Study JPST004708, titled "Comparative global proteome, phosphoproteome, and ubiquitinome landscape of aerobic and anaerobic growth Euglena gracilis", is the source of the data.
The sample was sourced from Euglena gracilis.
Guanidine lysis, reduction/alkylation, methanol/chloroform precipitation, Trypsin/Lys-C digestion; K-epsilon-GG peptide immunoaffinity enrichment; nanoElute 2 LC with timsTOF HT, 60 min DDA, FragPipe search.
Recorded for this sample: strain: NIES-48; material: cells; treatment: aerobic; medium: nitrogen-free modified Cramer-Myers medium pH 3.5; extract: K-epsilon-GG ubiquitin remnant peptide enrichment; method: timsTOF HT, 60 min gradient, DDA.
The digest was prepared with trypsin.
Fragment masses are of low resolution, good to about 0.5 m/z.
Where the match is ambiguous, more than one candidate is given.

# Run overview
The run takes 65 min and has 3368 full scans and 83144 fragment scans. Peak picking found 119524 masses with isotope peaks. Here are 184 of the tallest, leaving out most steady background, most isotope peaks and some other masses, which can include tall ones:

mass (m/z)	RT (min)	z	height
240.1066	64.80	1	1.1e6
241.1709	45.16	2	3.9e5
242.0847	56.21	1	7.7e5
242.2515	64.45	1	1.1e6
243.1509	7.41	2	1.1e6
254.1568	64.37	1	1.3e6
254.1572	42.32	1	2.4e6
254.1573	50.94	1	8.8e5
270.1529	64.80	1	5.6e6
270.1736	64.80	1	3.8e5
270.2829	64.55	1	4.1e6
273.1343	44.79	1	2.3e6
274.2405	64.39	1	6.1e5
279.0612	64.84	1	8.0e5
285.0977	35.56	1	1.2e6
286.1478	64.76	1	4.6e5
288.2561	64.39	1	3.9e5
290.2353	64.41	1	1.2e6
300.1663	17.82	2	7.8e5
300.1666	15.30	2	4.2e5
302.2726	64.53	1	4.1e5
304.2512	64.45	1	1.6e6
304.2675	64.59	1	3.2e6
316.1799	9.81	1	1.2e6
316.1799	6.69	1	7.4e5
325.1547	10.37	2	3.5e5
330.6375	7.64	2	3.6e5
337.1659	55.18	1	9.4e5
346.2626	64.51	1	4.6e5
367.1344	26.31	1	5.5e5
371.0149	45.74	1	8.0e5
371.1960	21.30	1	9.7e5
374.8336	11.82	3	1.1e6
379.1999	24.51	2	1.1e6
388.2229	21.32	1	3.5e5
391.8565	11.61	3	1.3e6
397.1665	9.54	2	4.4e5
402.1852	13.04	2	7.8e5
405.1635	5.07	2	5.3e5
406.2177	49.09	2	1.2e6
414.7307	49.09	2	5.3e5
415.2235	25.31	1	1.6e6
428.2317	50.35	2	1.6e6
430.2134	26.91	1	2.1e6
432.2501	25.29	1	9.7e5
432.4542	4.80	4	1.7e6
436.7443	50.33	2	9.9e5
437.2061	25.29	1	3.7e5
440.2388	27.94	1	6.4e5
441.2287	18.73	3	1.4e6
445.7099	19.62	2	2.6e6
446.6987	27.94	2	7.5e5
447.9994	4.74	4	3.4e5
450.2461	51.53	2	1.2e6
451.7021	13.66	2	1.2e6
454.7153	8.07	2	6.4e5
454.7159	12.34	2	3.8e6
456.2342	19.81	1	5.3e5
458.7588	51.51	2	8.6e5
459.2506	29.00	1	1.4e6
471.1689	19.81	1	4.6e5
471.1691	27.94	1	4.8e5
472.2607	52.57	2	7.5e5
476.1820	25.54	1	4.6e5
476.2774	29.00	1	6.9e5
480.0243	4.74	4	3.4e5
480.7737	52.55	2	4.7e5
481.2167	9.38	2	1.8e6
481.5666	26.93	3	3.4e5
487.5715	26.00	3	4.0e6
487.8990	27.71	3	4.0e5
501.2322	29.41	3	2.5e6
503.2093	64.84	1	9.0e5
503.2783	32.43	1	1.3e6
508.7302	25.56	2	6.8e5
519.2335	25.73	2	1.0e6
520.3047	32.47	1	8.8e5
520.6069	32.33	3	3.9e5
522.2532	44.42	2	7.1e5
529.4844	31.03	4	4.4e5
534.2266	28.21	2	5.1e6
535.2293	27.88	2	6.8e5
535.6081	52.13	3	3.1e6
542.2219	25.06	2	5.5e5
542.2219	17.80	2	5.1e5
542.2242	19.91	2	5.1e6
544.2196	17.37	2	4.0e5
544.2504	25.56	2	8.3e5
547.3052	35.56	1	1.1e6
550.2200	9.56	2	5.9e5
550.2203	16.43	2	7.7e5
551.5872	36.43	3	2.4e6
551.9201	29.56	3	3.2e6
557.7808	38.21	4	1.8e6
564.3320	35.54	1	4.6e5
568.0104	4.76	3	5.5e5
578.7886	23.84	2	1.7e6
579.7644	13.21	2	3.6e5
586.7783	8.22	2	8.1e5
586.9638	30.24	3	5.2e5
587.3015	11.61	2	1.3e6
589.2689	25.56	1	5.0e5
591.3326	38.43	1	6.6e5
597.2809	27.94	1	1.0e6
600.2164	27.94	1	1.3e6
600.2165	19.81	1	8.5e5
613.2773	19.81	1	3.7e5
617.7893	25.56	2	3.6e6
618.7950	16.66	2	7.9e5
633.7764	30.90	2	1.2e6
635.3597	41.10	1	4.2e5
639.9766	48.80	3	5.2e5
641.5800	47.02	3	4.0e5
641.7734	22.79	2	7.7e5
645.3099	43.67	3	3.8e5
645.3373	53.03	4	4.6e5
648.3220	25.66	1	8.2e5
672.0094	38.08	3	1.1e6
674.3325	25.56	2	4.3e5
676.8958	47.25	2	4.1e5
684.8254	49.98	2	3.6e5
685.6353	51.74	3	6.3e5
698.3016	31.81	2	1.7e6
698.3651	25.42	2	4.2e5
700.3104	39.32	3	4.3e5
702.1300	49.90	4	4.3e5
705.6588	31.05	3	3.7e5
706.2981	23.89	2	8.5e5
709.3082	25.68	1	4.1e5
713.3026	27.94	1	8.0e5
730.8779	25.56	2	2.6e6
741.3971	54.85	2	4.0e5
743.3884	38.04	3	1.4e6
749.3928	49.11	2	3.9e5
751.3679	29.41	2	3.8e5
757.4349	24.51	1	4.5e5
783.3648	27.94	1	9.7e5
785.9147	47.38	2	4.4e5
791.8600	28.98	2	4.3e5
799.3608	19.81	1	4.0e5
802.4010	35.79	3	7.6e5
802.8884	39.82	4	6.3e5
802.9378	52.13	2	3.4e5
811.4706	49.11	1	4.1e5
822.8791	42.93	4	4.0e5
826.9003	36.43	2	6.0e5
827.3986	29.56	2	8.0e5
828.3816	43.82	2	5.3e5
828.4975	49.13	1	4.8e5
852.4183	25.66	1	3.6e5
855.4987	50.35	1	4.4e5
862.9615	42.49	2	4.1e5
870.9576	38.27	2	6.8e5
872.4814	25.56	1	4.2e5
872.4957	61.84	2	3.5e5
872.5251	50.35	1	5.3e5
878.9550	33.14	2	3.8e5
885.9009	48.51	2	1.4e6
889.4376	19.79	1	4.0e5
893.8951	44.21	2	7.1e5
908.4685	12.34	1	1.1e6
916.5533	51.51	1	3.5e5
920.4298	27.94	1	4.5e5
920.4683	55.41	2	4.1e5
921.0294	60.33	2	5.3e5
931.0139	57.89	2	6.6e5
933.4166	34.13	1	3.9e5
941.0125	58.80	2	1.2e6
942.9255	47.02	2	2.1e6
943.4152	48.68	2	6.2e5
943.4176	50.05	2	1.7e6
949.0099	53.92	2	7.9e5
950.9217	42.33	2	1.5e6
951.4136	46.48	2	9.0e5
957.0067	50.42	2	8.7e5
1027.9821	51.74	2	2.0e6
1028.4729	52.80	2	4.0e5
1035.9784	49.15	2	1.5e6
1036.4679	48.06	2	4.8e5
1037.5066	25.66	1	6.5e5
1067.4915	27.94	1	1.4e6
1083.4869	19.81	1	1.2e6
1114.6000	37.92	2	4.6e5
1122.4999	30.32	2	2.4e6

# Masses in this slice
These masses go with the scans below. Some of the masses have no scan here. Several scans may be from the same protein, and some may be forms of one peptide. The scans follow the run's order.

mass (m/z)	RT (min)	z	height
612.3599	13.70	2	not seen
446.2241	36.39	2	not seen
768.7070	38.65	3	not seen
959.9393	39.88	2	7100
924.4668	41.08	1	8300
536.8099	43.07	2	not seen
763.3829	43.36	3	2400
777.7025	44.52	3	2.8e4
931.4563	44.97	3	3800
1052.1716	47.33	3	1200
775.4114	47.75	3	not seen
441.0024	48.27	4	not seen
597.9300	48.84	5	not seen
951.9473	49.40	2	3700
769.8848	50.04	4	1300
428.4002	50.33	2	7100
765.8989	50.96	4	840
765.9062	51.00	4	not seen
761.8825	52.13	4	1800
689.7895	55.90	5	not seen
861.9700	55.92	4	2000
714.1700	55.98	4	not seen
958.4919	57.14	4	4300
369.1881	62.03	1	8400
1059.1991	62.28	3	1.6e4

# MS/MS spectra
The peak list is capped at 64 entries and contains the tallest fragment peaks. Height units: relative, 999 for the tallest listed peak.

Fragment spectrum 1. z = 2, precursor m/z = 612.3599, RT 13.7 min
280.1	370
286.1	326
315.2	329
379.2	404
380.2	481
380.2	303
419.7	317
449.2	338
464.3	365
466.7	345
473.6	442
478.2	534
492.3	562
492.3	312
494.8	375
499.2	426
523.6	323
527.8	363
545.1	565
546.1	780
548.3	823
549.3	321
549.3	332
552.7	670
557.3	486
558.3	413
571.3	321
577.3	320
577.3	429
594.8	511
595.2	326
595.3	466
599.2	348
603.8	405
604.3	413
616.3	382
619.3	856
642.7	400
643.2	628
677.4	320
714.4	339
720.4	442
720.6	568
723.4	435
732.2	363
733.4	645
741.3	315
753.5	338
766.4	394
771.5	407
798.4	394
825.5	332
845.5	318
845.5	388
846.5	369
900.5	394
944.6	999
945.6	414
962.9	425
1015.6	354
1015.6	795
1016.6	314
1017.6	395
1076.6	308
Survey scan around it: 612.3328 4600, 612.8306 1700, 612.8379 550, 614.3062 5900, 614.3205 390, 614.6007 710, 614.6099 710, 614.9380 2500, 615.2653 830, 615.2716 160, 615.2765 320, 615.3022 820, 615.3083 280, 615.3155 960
Candidate sequences:
1. AHAVILATGATAK - confident
Fragment matches: {"280.1": "b3", "379.2": "b4", "492.3": "b5", "548.3": "y6", "549.3": "y6 isotope", "619.3": "y7", "845.5": "y9", "944.6": "y10", "945.6": "y10 isotope", "1015.6": "y11", "1016.6": "y11 isotope"}

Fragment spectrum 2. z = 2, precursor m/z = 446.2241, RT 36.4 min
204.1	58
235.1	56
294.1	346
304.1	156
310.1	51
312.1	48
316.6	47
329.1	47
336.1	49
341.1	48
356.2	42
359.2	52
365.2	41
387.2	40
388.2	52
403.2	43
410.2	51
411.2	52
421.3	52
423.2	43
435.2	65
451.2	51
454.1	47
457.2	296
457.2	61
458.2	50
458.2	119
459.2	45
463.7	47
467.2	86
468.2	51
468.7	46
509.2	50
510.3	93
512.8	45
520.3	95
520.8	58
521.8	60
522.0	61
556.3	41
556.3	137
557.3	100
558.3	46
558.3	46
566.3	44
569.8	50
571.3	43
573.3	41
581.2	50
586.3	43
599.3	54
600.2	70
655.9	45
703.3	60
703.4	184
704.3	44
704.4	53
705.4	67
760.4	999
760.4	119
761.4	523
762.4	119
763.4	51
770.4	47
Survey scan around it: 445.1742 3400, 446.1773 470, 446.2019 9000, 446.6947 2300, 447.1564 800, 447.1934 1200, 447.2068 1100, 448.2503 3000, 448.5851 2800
Candidate sequences:
1. MGFVYFK - fairly confident
Fragment matches: {"294.1": "y2", "336.1": "b3", "435.2": "b4", "457.2": "y3", "556.3": "y4", "703.4": "y5", "704.3": "y5 isotope", "760.4": "y6"}

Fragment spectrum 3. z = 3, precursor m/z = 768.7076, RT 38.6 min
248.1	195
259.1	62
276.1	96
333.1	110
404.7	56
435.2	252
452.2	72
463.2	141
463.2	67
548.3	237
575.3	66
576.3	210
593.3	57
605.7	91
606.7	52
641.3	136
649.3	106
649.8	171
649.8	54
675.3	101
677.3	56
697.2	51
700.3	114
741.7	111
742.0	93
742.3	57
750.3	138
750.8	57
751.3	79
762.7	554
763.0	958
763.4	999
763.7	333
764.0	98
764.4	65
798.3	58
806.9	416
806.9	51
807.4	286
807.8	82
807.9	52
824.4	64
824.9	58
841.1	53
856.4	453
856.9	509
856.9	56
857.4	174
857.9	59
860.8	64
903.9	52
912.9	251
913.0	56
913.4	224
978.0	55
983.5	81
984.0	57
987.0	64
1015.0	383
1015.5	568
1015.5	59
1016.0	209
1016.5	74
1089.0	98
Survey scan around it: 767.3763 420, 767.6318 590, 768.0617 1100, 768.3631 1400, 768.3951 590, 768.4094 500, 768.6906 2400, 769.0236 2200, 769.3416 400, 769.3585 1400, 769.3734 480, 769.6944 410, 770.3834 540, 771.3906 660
Candidate sequences:
1. QFGFIVLTTSHGIM[+15.9949]DHEEAR - confident
Fragment matches: {"248.1": "a2", "259.1": "b2-17", "276.1": "b2", "333.1": "b3", "463.2": "b4-17", "548.3": "b10^2+", "575.3": "b5-18", "576.3": "b5-17", "593.3": "b5", "605.7": "y10^2+", "641.3": "y5", "649.8": "y11^2+", "675.3": "b6-17", "700.3": "y12^2+", "750.3": "y13^2+", "763.0": "p-18^3+", "806.9": "y14^2+", "856.9": "y15^2+", "912.9": "y16^2+", "1015.5": "y18^2+", "1089.0": "y19^2+"}

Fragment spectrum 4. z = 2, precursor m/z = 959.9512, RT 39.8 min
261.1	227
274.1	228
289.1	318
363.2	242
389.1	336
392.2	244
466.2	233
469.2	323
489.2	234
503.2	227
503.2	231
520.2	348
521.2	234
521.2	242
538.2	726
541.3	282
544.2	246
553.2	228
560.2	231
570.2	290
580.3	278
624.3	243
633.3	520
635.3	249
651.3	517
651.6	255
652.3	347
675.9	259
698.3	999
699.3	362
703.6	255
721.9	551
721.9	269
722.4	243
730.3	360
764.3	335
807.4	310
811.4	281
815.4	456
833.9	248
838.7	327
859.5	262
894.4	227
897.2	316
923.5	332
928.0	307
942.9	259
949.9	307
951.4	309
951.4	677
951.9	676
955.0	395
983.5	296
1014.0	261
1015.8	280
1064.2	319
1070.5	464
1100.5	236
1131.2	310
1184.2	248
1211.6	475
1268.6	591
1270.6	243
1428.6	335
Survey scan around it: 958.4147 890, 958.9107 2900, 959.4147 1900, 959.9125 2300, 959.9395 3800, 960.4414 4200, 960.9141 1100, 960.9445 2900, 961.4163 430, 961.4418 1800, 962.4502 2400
Candidate sequences:
1. MSATFIGNNTAIQEM[+15.9949]FK - confident
Fragment matches: {"363.2": "a4", "520.2": "b5-18", "538.2": "b5", "553.2": "y4-17", "570.2": "y4", "633.3": "b6-18", "635.3": "y11^2+", "651.3": "b6", "698.3": "y5", "699.3": "y5 isotope", "811.4": "y6", "815.4": "y14^2+", "894.4": "y16^2+", "951.9": "p-17^2+", "983.5": "y8", "1211.6": "y10", "1268.6": "y11"}

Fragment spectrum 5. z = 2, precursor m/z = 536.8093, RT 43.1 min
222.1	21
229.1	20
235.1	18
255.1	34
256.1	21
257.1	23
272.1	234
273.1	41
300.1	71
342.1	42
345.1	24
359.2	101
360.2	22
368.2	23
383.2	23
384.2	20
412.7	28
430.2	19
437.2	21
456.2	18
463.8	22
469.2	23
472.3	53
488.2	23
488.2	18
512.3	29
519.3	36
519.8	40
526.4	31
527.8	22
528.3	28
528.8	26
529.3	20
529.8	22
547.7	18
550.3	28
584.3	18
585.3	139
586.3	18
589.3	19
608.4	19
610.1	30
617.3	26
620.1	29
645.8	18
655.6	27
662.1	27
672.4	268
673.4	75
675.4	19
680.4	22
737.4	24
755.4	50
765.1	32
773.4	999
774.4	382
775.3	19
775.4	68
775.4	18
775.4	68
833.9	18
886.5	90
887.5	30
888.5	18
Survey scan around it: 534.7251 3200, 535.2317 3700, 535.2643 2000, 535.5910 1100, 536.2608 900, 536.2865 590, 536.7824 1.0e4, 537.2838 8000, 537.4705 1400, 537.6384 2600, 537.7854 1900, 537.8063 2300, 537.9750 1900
Candidate sequences:
1. WITSLLPSR - confident
Fragment matches: {"272.1": "a2", "300.1": "b2", "342.1": "y3-17", "359.2": "y3", "360.2": "y3 isotope", "383.2": "b3-18", "472.3": "y4", "488.2": "b4", "585.3": "y5", "586.3": "y5 isotope", "672.4": "y6", "673.4": "y6 isotope", "755.4": "y7-18", "773.4": "y7", "774.4": "y7 isotope", "886.5": "y8", "887.5": "y8 isotope"}

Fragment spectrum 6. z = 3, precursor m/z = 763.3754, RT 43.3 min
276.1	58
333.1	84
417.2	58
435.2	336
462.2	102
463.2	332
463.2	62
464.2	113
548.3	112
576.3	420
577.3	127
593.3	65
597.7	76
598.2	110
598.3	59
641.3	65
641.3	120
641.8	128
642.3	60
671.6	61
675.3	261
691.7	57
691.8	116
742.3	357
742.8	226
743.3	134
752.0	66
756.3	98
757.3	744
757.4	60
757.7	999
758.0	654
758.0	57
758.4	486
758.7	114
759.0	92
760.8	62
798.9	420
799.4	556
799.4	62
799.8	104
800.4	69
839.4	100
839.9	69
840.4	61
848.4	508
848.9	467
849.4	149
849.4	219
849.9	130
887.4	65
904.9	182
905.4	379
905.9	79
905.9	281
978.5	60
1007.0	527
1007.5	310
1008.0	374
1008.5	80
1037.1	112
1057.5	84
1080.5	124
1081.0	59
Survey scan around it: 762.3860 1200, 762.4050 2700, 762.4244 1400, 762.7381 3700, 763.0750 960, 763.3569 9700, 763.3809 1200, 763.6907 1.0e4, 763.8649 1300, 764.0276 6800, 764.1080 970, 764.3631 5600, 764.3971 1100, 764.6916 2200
Relative to scan 3, this peptide measures about 16.00 Da lighter. The peaks in common include that scan's b10^2+. Moved by the same mass, divided by the ion's charge: scan 3's y15^2+ to 848.9, y18^2+ to 1007.5, y19^2+ to 1081.0.
Candidate sequences:
1. QFGFIVLTTSHGIMDHEEAR - confident
Fragment matches: {"548.3": "b10^2+", "598.2": "y10^2+", "641.8": "y5 or y11^2+", "742.8": "y13^2+", "757.7": "p-18^3+", "799.4": "y14^2+", "839.9": "y15-18^2+", "848.9": "y15^2+", "905.4": "y16^2+", "1007.5": "y18^2+", "1081.0": "y19^2+"}

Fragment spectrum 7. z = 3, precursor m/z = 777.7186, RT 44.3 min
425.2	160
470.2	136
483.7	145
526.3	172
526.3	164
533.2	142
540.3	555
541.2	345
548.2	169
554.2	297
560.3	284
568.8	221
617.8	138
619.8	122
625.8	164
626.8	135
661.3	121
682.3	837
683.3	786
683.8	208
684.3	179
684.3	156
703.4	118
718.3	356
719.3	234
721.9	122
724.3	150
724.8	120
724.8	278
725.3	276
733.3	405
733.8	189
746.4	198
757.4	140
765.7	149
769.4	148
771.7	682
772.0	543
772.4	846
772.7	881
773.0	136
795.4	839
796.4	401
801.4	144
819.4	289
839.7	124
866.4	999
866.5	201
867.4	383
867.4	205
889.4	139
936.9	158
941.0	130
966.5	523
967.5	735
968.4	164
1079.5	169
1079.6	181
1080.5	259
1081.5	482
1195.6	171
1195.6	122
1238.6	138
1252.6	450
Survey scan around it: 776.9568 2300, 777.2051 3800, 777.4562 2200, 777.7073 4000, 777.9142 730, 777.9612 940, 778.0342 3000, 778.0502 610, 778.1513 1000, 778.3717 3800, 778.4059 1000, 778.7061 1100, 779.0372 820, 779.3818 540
Candidate sequences:
1. GLK[+114.0429]M[+15.9949]SATFIGNNTAIQEMFK - confident
Fragment matches: {"425.2": "y3", "483.7": "b8^2+", "540.3": "b9^2+", "554.2": "y4", "560.3": "b4", "568.8": "b10^2+", "625.8": "b11^2+", "682.3": "y5", "683.8": "y12^2+", "718.3": "b6", "724.3": "b13-18^2+", "733.3": "b13^2+", "757.4": "y13^2+", "769.4": "b14^2+", "771.7": "p-18^3+", "795.4": "y6", "796.4": "y6 isotope", "801.4": "b7-18", "819.4": "b7", "866.4": "y7", "889.4": "b16^2+", "966.5": "b8", "967.5": "y8", "968.4": "y8 isotope", "1079.6": "b9", "1081.5": "y9", "1195.6": "y10", "1252.6": "y11"}

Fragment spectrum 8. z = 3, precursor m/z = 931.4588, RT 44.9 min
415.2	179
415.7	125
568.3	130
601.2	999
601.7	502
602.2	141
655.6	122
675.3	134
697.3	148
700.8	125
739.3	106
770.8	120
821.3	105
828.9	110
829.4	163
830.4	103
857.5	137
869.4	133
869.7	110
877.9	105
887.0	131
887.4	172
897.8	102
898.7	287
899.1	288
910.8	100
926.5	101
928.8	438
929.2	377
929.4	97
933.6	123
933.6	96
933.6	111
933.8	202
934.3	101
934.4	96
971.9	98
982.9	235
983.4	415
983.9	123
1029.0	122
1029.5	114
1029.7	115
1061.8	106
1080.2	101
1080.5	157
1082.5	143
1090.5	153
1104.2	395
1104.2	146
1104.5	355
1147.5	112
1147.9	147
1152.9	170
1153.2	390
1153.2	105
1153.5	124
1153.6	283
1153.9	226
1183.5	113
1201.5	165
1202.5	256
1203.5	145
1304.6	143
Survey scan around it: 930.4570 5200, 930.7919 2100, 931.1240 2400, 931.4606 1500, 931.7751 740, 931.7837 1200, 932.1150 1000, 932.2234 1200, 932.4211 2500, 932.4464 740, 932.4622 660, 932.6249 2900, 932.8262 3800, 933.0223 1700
Candidate sequences:
1. APAFKATAVYDEEFVDIDLSDYKGK - fairly confident
Fragment matches: {"568.3": "b6-18 or b11^2+", "697.3": "y6 or b13^2+", "700.8": "y12^2+", "770.8": "b14^2+", "829.4": "y14^2+ or a9", "857.5": "b9", "877.9": "b16^2+ or y15-18^2+", "887.0": "y15^2+", "983.4": "b18-18^2+ or b18-17^2+", "1104.2": "y19^2+", "1153.6": "y10"}

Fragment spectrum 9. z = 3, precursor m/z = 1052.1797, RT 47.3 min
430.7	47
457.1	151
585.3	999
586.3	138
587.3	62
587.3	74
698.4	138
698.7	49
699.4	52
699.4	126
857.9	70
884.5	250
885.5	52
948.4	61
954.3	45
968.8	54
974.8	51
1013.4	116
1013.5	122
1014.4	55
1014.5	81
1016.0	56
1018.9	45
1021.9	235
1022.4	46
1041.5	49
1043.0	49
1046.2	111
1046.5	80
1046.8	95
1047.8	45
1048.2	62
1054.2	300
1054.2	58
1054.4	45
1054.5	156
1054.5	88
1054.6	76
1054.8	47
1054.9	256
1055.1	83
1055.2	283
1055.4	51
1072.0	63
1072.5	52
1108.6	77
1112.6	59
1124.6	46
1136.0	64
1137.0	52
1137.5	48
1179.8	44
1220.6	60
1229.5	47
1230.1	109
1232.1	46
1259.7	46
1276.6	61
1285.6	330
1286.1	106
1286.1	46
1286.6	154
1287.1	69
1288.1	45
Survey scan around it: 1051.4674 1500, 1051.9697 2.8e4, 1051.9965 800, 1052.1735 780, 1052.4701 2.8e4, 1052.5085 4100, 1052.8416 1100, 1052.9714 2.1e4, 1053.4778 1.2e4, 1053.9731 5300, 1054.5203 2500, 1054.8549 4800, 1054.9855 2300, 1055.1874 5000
Candidate sequences:
1. EVDEQM[+15.9949]LNVQNKNSSYFVEWIPNNIK - fairly confident
Fragment matches: {"585.3": "y5", "586.3": "y5 isotope", "698.4": "y6", "884.5": "y7", "885.5": "y7 isotope", "948.4": "b16^2+", "1013.5": "y8", "1014.4": "y8 isotope", "1021.9": "b17^2+", "1046.2": "p-18^3+", "1112.6": "y9", "1136.0": "b19^2+", "1259.7": "y10", "1285.6": "b21^2+"}

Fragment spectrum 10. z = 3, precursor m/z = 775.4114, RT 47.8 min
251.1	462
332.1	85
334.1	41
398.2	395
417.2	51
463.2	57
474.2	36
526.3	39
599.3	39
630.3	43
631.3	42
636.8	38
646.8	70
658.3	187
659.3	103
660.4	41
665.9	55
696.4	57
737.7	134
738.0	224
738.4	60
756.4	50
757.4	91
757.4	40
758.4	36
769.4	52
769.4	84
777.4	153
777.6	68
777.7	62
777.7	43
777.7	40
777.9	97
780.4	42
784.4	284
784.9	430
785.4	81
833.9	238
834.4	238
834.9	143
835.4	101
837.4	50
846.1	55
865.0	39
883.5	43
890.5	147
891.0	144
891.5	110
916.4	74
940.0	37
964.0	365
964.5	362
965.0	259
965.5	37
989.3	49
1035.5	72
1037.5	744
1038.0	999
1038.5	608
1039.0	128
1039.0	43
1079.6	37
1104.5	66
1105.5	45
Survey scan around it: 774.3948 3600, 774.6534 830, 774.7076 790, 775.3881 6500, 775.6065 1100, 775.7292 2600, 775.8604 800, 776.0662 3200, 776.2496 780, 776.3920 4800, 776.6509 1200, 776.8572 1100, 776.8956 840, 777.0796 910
Candidate sequences:
1. LHFFLVGFAPLTSRGSQQYR - fairly confident
Fragment matches: {"251.1": "b2", "398.2": "b3", "630.3": "a5", "646.8": "y11^2+", "658.3": "b5", "659.3": "b5 isotope", "738.0": "y19^3+", "738.4": "y6", "757.4": "b6", "769.4": "p-18^3+", "784.4": "y14^2+", "833.9": "y15^2+", "890.5": "y16^2+", "964.0": "y17^2+", "1038.0": "y18^2+"}

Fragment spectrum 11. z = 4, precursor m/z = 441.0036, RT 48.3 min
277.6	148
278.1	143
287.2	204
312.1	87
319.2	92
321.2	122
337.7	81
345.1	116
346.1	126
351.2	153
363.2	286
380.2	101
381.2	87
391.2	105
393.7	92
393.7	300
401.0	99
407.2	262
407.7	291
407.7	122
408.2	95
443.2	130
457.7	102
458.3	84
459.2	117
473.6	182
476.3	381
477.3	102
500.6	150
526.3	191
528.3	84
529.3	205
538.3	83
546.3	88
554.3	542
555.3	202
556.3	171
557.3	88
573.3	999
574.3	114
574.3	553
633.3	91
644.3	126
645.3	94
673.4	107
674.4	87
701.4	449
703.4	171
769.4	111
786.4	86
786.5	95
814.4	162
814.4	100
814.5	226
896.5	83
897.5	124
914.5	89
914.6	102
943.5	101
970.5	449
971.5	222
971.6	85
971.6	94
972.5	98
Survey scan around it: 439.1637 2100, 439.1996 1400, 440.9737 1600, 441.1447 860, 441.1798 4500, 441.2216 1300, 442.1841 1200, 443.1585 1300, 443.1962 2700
Candidate sequences:
1. RLHFFLVGFAPLTSR - confident
Fragment matches: {"277.6": "b4^2+", "345.1": "y3-18", "346.1": "y3-17", "351.2": "b5^2+", "363.2": "y3", "407.2": "b3", "407.7": "b6^2+", "458.3": "y4-18", "459.2": "y4-17", "476.3": "y4", "477.3": "y4 isotope", "526.3": "a4", "554.3": "b4", "573.3": "y5", "574.3": "y5 isotope", "644.3": "y6", "673.4": "a5", "701.4": "b5", "786.5": "a6", "814.5": "b6", "970.5": "b8", "971.5": "b8 isotope"}

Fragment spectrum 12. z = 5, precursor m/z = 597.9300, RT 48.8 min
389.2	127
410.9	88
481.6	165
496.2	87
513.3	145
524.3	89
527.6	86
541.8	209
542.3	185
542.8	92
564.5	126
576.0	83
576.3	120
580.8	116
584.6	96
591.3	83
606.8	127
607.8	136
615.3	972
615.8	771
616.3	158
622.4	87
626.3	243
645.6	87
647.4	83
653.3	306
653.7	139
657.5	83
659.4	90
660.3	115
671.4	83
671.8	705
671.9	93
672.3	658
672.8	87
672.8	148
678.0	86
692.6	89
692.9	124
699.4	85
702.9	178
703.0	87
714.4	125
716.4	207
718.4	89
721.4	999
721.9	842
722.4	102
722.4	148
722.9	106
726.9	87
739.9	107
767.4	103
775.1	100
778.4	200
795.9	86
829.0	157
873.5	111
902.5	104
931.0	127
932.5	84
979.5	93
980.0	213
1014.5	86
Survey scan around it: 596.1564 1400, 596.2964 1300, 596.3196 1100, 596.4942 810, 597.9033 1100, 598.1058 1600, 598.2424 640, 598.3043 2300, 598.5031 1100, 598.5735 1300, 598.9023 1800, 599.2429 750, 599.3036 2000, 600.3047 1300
Candidate sequences:
1. ISQIFKIQEENTIVLFGFRTKFGGGR - fairly confident
Fragment matches: {"615.3": "y11^2+", "671.8": "y12^2+", "699.4": "b6-18", "721.4": "y13^2+", "1014.5": "y18^2+"}

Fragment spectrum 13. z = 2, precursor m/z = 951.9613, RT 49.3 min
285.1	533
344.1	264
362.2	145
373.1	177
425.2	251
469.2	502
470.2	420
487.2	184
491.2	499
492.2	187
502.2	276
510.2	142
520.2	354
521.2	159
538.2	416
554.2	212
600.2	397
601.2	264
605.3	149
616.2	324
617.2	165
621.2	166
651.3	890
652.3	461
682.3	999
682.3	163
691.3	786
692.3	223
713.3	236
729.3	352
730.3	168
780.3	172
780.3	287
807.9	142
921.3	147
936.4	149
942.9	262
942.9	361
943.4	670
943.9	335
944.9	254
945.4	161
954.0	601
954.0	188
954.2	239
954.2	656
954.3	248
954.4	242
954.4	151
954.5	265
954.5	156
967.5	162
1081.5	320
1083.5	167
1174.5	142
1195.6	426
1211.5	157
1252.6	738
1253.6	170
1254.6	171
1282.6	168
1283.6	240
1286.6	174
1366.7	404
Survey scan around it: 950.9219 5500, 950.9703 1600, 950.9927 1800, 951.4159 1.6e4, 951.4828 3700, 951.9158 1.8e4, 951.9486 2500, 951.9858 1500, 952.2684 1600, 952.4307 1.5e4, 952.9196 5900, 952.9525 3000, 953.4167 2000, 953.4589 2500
Against scan 4, the neutral mass is about 15.98 Da lighter. Shared peaks include scan 4's b5 and b6. Moved by the same mass: that scan's y4 to 554.2, y5 to 682.3, y8 to 967.5, y10 to 1195.6, y11 to 1252.6.
Candidate sequences:
1. MSATFIGNNTAIQEMFK - confident
Fragment matches: {"373.1": "b4-18", "425.2": "y3", "510.2": "a5", "520.2": "b5-18", "521.2": "b5-18 isotope", "538.2": "b5", "554.2": "y4", "651.3": "b6", "652.3": "b6 isotope", "682.3": "y5", "936.4": "b9", "943.4": "p-18^2+", "967.5": "y8", "1081.5": "y9", "1195.6": "y10", "1252.6": "y11", "1253.6": "y11 isotope"}

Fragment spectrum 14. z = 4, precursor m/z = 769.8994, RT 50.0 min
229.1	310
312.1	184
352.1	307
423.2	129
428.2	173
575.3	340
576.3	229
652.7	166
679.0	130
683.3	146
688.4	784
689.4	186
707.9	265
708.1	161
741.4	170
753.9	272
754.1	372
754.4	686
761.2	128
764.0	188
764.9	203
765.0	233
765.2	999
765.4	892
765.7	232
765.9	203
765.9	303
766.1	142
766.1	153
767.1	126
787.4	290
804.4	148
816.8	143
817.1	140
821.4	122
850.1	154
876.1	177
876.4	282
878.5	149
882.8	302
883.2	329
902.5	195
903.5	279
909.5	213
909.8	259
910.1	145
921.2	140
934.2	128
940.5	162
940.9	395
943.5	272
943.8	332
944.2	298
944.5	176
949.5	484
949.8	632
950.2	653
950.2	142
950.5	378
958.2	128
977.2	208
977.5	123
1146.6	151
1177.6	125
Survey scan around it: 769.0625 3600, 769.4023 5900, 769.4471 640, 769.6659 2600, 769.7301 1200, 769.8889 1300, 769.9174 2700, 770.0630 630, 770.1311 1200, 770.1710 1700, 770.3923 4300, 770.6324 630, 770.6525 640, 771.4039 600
Candidate sequences:
1. M[+15.9949]GFVYFKKAEEALKAVAM[+15.9949]QDVLFSHGK - confident
Fragment matches: {"352.1": "b3", "423.2": "a4", "428.2": "y4", "575.3": "y5", "683.3": "b18^3+", "688.4": "y6", "689.4": "y6 isotope", "761.2": "b6", "765.4": "p-18^4+", "766.1": "b13^2+", "787.4": "y7", "876.4": "y23^3+", "902.5": "y8", "909.5": "y24^3+", "977.5": "y26^3+ or b26^3+", "1177.6": "y10"}

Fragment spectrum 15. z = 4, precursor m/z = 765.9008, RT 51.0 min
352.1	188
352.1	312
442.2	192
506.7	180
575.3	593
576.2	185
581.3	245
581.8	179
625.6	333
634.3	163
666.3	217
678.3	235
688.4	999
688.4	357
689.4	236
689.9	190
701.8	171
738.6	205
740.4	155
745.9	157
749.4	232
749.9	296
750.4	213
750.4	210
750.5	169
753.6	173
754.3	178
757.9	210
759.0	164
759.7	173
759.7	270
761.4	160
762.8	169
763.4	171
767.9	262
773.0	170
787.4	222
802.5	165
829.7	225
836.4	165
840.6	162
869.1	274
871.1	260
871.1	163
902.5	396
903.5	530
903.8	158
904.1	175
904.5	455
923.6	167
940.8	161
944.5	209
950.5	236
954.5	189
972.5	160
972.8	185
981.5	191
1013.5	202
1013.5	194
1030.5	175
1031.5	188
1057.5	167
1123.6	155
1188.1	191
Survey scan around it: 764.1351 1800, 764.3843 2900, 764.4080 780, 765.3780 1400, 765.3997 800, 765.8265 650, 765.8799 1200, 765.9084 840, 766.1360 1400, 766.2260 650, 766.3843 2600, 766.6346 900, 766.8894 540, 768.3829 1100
Relative to scan 14, this peptide measures about 15.99 Da lighter. Recurring here: that scan's b3, y5, y6, y7 and y8.
Candidate sequences:
1. M[+15.9949]GFVYFKKAEEALKAVAMQDVLFSHGK - fairly confident
Fragment matches: {"352.1": "b3", "575.3": "y5", "576.2": "y5 isotope", "581.3": "y10^2+", "666.3": "y12^2+", "688.4": "y6", "701.8": "y13^2+", "787.4": "y7", "902.5": "y8", "950.5": "b17^2+", "1013.5": "y9-17 or y19-18^2+", "1030.5": "y9"}

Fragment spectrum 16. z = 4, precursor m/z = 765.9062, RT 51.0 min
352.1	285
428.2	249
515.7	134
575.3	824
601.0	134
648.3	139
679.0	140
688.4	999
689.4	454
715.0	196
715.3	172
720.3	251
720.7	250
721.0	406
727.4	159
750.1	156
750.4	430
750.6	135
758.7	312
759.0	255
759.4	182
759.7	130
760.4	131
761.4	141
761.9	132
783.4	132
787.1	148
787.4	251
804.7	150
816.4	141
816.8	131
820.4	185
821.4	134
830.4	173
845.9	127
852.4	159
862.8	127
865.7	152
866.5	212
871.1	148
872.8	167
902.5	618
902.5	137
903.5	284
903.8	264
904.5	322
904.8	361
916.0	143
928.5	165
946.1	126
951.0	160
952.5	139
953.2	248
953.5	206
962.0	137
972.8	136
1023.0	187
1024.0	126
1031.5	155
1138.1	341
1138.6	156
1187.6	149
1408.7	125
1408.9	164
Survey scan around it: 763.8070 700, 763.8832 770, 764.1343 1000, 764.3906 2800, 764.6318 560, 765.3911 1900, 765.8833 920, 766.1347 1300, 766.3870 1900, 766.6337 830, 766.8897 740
The same precursor as scan 15 and at about the same time. Shared peaks include scan 15's b3, y5, y6, y7 and y8.
Candidate sequences:
1. M[+15.9949]GFVYFKKAEEALKAVAMQDVLFSHGK - tentative
2. MGFVYFKKAEEALKAVAM[+15.9949]QDVLFSHGK - doubtful
The doubt is over which residue is modified.
Fragment matches for the leading candidate: {"352.1": "b3", "428.2": "y4", "515.7": "y9^2+", "575.3": "y5", "688.4": "y6", "689.4": "y6 isotope", "720.7": "b19^3+", "758.7": "b20^3+", "787.4": "y7", "816.8": "y22^3+", "830.4": "b14^2+", "865.7": "b15^2+", "871.1": "y23^3+", "902.5": "y8", "951.0": "b17^2+", "953.2": "y25^3+ or b25^3+", "1023.0": "y19^2+", "1138.1": "b20^2+", "1187.6": "b21^2+"}

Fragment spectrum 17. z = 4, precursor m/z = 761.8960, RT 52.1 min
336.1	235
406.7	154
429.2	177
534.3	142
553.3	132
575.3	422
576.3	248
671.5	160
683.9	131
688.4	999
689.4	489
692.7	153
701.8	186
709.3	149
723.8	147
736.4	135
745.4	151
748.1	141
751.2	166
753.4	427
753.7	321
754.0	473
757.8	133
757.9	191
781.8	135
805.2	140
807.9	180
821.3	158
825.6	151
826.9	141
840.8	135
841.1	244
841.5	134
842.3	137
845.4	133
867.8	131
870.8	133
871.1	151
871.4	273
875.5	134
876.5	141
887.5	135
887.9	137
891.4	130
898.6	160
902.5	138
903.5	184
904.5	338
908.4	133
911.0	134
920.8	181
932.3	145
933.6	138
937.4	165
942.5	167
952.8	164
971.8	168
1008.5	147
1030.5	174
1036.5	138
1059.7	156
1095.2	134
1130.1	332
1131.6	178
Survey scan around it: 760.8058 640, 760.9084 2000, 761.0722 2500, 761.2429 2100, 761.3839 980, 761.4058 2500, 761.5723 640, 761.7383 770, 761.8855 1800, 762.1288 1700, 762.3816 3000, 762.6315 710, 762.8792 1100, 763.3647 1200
Relative to scan 15, the neutral mass is about 16.02 Da lighter. The peaks in common include that scan's y5, y6, y8 and y9. Moved by the same mass, divided by the ion's charge: scan 15's b3 to 336.1, b17^2+ to 942.5.
Candidate sequences:
1. MGFVYFKKAEEALKAVAMQDVLFSHGK - confident
Fragment matches: {"336.1": "b3", "575.3": "y5", "688.4": "y6", "689.4": "y6 isotope", "701.8": "y13^2+ or b12^2+", "745.4": "b6", "753.4": "b20^3+", "902.5": "y8", "942.5": "b17^2+", "1030.5": "y9", "1130.1": "b20^2+"}

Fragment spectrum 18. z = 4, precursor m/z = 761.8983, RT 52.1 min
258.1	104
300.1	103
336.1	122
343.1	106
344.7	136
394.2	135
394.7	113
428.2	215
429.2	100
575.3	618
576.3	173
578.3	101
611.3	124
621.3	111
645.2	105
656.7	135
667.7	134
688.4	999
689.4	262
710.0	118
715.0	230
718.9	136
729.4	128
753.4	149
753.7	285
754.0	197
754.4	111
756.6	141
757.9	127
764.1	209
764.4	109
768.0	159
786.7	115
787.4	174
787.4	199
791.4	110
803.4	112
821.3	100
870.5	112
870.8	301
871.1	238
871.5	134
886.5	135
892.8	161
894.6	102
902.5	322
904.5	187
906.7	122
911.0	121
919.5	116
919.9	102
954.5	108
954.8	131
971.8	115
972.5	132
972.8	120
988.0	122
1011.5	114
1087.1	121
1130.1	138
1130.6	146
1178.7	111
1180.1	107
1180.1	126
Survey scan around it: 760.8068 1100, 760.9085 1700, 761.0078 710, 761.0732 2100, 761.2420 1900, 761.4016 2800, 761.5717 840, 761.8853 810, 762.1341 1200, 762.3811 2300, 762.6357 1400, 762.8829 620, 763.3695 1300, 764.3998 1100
The same precursor as scan 17 and at about the same time. The peaks in common include scan 17's b3, y5, y6 and y8.
Candidate sequences:
1. MGFVYFKKAEEALKAVAMQDVLFSHGK - fairly confident
Fragment matches: {"336.1": "b3", "344.7": "y6^2+", "394.2": "y7^2+", "428.2": "y4", "575.3": "y5", "576.3": "y5 isotope", "688.4": "y6", "689.4": "y6 isotope", "787.4": "y7", "870.8": "y23^3+", "902.5": "y8", "1087.1": "y20^2+"}

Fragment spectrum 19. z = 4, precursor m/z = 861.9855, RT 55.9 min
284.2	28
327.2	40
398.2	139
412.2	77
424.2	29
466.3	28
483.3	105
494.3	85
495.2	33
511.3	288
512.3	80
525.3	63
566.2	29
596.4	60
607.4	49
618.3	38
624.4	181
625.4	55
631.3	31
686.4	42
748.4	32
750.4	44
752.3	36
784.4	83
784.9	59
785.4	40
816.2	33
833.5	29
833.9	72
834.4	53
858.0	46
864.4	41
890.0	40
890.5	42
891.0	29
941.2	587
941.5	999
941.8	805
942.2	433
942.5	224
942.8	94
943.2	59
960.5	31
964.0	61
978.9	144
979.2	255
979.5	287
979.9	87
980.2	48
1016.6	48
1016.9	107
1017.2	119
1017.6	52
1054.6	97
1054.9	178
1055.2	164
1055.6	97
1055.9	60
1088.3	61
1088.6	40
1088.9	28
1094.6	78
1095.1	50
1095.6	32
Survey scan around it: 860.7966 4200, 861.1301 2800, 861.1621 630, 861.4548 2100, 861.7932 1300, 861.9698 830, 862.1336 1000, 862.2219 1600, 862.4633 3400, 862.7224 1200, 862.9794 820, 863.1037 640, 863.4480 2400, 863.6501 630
Candidate sequences:
1. LAVNLIPFPRLHFFLVGFAPLTSRGSQQYR - fairly confident
Fragment matches: {"284.2": "b3", "398.2": "b4", "466.3": "y3", "483.3": "a5 or b9^2+", "494.3": "b5-17", "495.2": "b5-17 isotope", "511.3": "b5", "512.3": "b5 isotope", "607.4": "b6-17", "624.4": "b6", "625.4": "b6 isotope", "784.4": "y14^2+", "890.0": "b15^2+", "941.5": "y24^3+", "964.0": "y17^2+", "979.2": "y25^3+", "1016.9": "y26^3+", "1054.9": "y27^3+"}

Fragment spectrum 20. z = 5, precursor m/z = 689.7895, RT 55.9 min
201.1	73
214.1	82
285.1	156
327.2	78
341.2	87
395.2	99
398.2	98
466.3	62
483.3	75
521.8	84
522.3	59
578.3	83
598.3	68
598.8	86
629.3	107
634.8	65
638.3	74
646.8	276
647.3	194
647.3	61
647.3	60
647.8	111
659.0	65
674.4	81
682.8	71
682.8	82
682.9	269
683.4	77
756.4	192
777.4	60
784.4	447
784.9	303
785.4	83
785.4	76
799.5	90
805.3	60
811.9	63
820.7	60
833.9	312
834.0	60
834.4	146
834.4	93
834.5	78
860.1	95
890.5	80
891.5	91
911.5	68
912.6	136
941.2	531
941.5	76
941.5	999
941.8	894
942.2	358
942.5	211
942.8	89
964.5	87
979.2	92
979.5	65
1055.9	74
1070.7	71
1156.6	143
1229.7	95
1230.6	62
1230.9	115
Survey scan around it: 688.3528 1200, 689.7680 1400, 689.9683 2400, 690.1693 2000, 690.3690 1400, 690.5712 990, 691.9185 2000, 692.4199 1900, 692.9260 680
The same neutral mass as scan 19, in a different charge state and at about the same time. Shared peaks include scan 19's b4, y3, y14^2+, y24^3+ and y25^3+.
Candidate sequences:
1. LAVNLIPFPRLHFFLVGFAPLTSRGSQQYR - fairly confident
Fragment matches: {"341.2": "y5^2+", "398.2": "b4", "466.3": "y3", "598.3": "y10^2+", "646.8": "y11^2+", "784.4": "y14^2+", "833.9": "y15^2+", "860.1": "y22^3+", "890.5": "y16^2+ or b15^2+", "941.5": "y24^3+", "964.5": "y8-17 or y17^2+", "979.2": "y25^3+"}

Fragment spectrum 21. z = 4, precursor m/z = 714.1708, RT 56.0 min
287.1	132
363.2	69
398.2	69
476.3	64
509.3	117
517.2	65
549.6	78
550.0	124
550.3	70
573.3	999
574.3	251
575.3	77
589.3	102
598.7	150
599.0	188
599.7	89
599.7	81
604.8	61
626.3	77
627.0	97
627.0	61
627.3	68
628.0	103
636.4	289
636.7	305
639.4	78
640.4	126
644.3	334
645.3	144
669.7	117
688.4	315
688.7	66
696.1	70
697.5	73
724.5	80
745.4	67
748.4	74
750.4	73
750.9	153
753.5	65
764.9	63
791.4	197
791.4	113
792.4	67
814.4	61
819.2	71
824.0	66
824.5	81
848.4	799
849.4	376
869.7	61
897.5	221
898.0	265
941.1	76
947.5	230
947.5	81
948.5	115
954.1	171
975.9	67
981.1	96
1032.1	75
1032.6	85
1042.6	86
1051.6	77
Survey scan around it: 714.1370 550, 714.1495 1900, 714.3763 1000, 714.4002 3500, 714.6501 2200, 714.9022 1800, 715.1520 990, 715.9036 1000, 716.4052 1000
Compared with scan 11, the neutral mass is about 1092.67 Da heavier. Shared peaks include that scan's y3, y4, y5 and y6. Shifted by that mass, divided by the ion's charge: scan 11's b6^2+ to 954.1 (b16^2+ here).
Candidate sequences:
1. KLAVNLIPFPRLHFFLVGFAPLTSR - confident
Fragment matches: {"287.1": "y5^2+", "363.2": "y3", "476.3": "y4", "509.3": "b5-17", "550.0": "b14^3+", "573.3": "y5", "574.3": "y5 isotope", "599.0": "b15^3+", "626.3": "y6-18", "636.7": "b16^3+", "639.4": "b6", "644.3": "y6", "645.3": "y6 isotope", "688.4": "b18^3+", "724.5": "a7", "750.9": "b13^2+", "791.4": "y7", "824.5": "b14^2+", "848.4": "y8", "898.0": "b15^2+", "947.5": "y9", "954.1": "b16^2+", "1032.6": "b18^2+", "1042.6": "y10-18 or y18-18^2+", "1051.6": "y18^2+"}

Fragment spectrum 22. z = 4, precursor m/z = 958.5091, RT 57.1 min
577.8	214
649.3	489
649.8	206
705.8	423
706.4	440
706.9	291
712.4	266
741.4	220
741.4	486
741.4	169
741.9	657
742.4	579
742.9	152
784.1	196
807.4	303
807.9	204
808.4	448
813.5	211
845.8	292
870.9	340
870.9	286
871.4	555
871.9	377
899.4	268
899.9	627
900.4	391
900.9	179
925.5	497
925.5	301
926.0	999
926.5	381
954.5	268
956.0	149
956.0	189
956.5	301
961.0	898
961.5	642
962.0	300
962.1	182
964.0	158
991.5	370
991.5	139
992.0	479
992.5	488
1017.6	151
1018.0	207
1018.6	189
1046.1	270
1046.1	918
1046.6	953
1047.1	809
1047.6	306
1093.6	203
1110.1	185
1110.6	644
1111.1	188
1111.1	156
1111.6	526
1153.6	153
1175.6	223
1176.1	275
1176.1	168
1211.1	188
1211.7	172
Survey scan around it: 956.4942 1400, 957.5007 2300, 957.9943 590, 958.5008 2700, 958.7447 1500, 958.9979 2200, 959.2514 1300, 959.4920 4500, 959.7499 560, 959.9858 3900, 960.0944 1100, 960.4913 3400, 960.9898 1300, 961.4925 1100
Candidate sequences:
1. AALEHPDFVIGFIAMQGLAPAHPNLMYITPGVQLAK - fairly confident
Fragment matches: {"649.3": "b12^2+", "705.8": "b13^2+", "712.4": "y7", "741.4": "b14^2+", "813.5": "y8", "845.8": "y24^3+", "870.9": "b16^2+", "899.4": "b17^2+", "956.5": "b18^2+", "961.0": "y18^2+", "992.0": "b19^2+", "1018.0": "y19^2+", "1046.6": "y20^2+", "1093.6": "b10", "1110.6": "y21^2+", "1176.1": "y22^2+", "1211.1": "y23^2+"}

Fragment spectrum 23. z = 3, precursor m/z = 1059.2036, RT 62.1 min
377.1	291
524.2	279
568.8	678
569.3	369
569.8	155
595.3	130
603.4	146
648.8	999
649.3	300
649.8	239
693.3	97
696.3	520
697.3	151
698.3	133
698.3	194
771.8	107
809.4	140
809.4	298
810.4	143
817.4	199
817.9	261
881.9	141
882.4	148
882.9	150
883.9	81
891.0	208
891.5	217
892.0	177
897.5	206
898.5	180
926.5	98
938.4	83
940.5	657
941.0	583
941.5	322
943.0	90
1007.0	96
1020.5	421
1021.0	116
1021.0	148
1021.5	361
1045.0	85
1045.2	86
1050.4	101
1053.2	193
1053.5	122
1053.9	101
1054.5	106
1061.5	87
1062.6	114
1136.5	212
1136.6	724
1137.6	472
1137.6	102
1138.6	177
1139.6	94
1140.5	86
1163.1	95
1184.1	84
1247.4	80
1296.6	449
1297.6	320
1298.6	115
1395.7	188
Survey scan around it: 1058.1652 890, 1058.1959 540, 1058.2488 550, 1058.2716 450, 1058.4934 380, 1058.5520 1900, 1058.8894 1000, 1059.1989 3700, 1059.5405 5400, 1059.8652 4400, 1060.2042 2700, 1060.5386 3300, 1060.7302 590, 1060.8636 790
Candidate sequences:
1. KYVVLFFYPLDFTFVC[+57.0215]PTEITAFSDR - confident
Fragment matches: {"377.1": "y3", "524.2": "y4", "568.8": "y10^2+", "595.3": "y5", "603.4": "b5", "648.8": "y11^2+", "693.3": "b11^2+", "696.3": "y6", "697.3": "y6 isotope", "698.3": "y12^2+", "771.8": "y13^2+", "809.4": "y7", "810.4": "y7 isotope", "817.9": "b13^2+", "881.9": "b14-18^2+", "891.5": "b14^2+", "897.5": "b7", "938.4": "y8", "940.5": "b15^2+", "1020.5": "b16^2+", "1053.2": "p-18^3+", "1136.6": "y10", "1137.6": "y10 isotope", "1184.1": "b19^2+", "1296.6": "y11", "1297.6": "y11 isotope", "1395.7": "y12"}

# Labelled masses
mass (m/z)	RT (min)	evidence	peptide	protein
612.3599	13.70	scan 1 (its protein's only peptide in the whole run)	AHAVILATGATAK	ntr3 (rests on one peptide)
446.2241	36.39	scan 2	MGFVYFK	40S small subunit ribosomal protein Eug1 (A0A7L5NZU5)
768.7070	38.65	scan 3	QFGFIVLTTSHGIM[+15.9949]DHEEAR	40S small subunit ribosomal protein uS8 (A0A7L5NWM3)
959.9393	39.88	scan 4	MSATFIGNNTAIQEM[+15.9949]FK	TUBB
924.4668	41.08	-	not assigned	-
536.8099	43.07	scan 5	WITSLLPSR	40S small subunit ribosomal protein uS8 (A0A7L5NWM3)
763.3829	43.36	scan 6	QFGFIVLTTSHGIMDHEEAR	40S small subunit ribosomal protein uS8 (A0A7L5NWM3)
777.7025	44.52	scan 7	GLK[+114.0429]M[+15.9949]SATFIGNNTAIQEMFK	TUBB
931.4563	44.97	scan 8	APAFKATAVYDEEFVDIDLSDYKGK	prx2
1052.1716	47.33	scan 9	EVDEQM[+15.9949]LNVQNKNSSYFVEWIPNNIK	TUBB
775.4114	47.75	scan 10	LHFFLVGFAPLTSRGSQQYR	TUBB
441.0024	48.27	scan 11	RLHFFLVGFAPLTSR	TUBB
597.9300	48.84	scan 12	ISQIFKIQEENTIVLFGFRTKFGGGR	40S small subunit ribosomal protein eS24 (A0A7L5NWP1)
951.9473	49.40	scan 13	MSATFIGNNTAIQEMFK	TUBB
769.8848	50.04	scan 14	M[+15.9949]GFVYFKKAEEALKAVAM[+15.9949]QDVLFSHGK	40S small subunit ribosomal protein Eug1 (A0A7L5NZU5)
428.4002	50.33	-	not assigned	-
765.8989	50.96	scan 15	M[+15.9949]GFVYFKKAEEALKAVAMQDVLFSHGK	40S small subunit ribosomal protein Eug1 (A0A7L5NZU5)
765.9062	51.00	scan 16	M[+15.9949]GFVYFKKAEEALKAVAMQDVLFSHGK (site uncertain)	40S small subunit ribosomal protein Eug1 (A0A7L5NZU5)
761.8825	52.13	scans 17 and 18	MGFVYFKKAEEALKAVAMQDVLFSHGK	40S small subunit ribosomal protein Eug1 (A0A7L5NZU5)
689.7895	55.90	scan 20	LAVNLIPFPRLHFFLVGFAPLTSRGSQQYR	TUBB
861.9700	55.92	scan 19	LAVNLIPFPRLHFFLVGFAPLTSRGSQQYR	TUBB
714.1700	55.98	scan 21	KLAVNLIPFPRLHFFLVGFAPLTSR	TUBB
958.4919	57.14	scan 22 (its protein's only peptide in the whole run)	AALEHPDFVIGFIAMQGLAPAHPNLMYITPGVQLAK	OPRT-OMPDC (rests on one peptide)
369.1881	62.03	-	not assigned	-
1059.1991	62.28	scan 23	KYVVLFFYPLDFTFVC[+57.0215]PTEITAFSDR	prx2

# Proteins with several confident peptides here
- Scans 2, 14, 15, 16, 17 and 18: 2 peptides of 40S small subunit ribosomal protein Eug1 (A0A7L5NZU5, Euglena gracilis). These scans cover residues 171-197 of its 295 residues.
- Scans 3, 5 and 6: 2 peptides of 40S small subunit ribosomal protein uS8 (A0A7L5NWM3, Euglena gracilis). These scans cover residues 89-117 of its 130 residues.
- Scans 4, 7, 9, 10, 11, 13, 19, 20 and 21: 7 peptides of Tubulin beta chain (TUBB, P12457, Euglena gracilis). These scans cover residues 249-279, 322-347 and 357-376 of its 442 residues.
- Scans 8 and 23: 2 peptides of thioredoxin-dependent peroxiredoxin (prx2, W8VVL3, Euglena gracilis). These scans cover residues 144-194 of its 330 residues.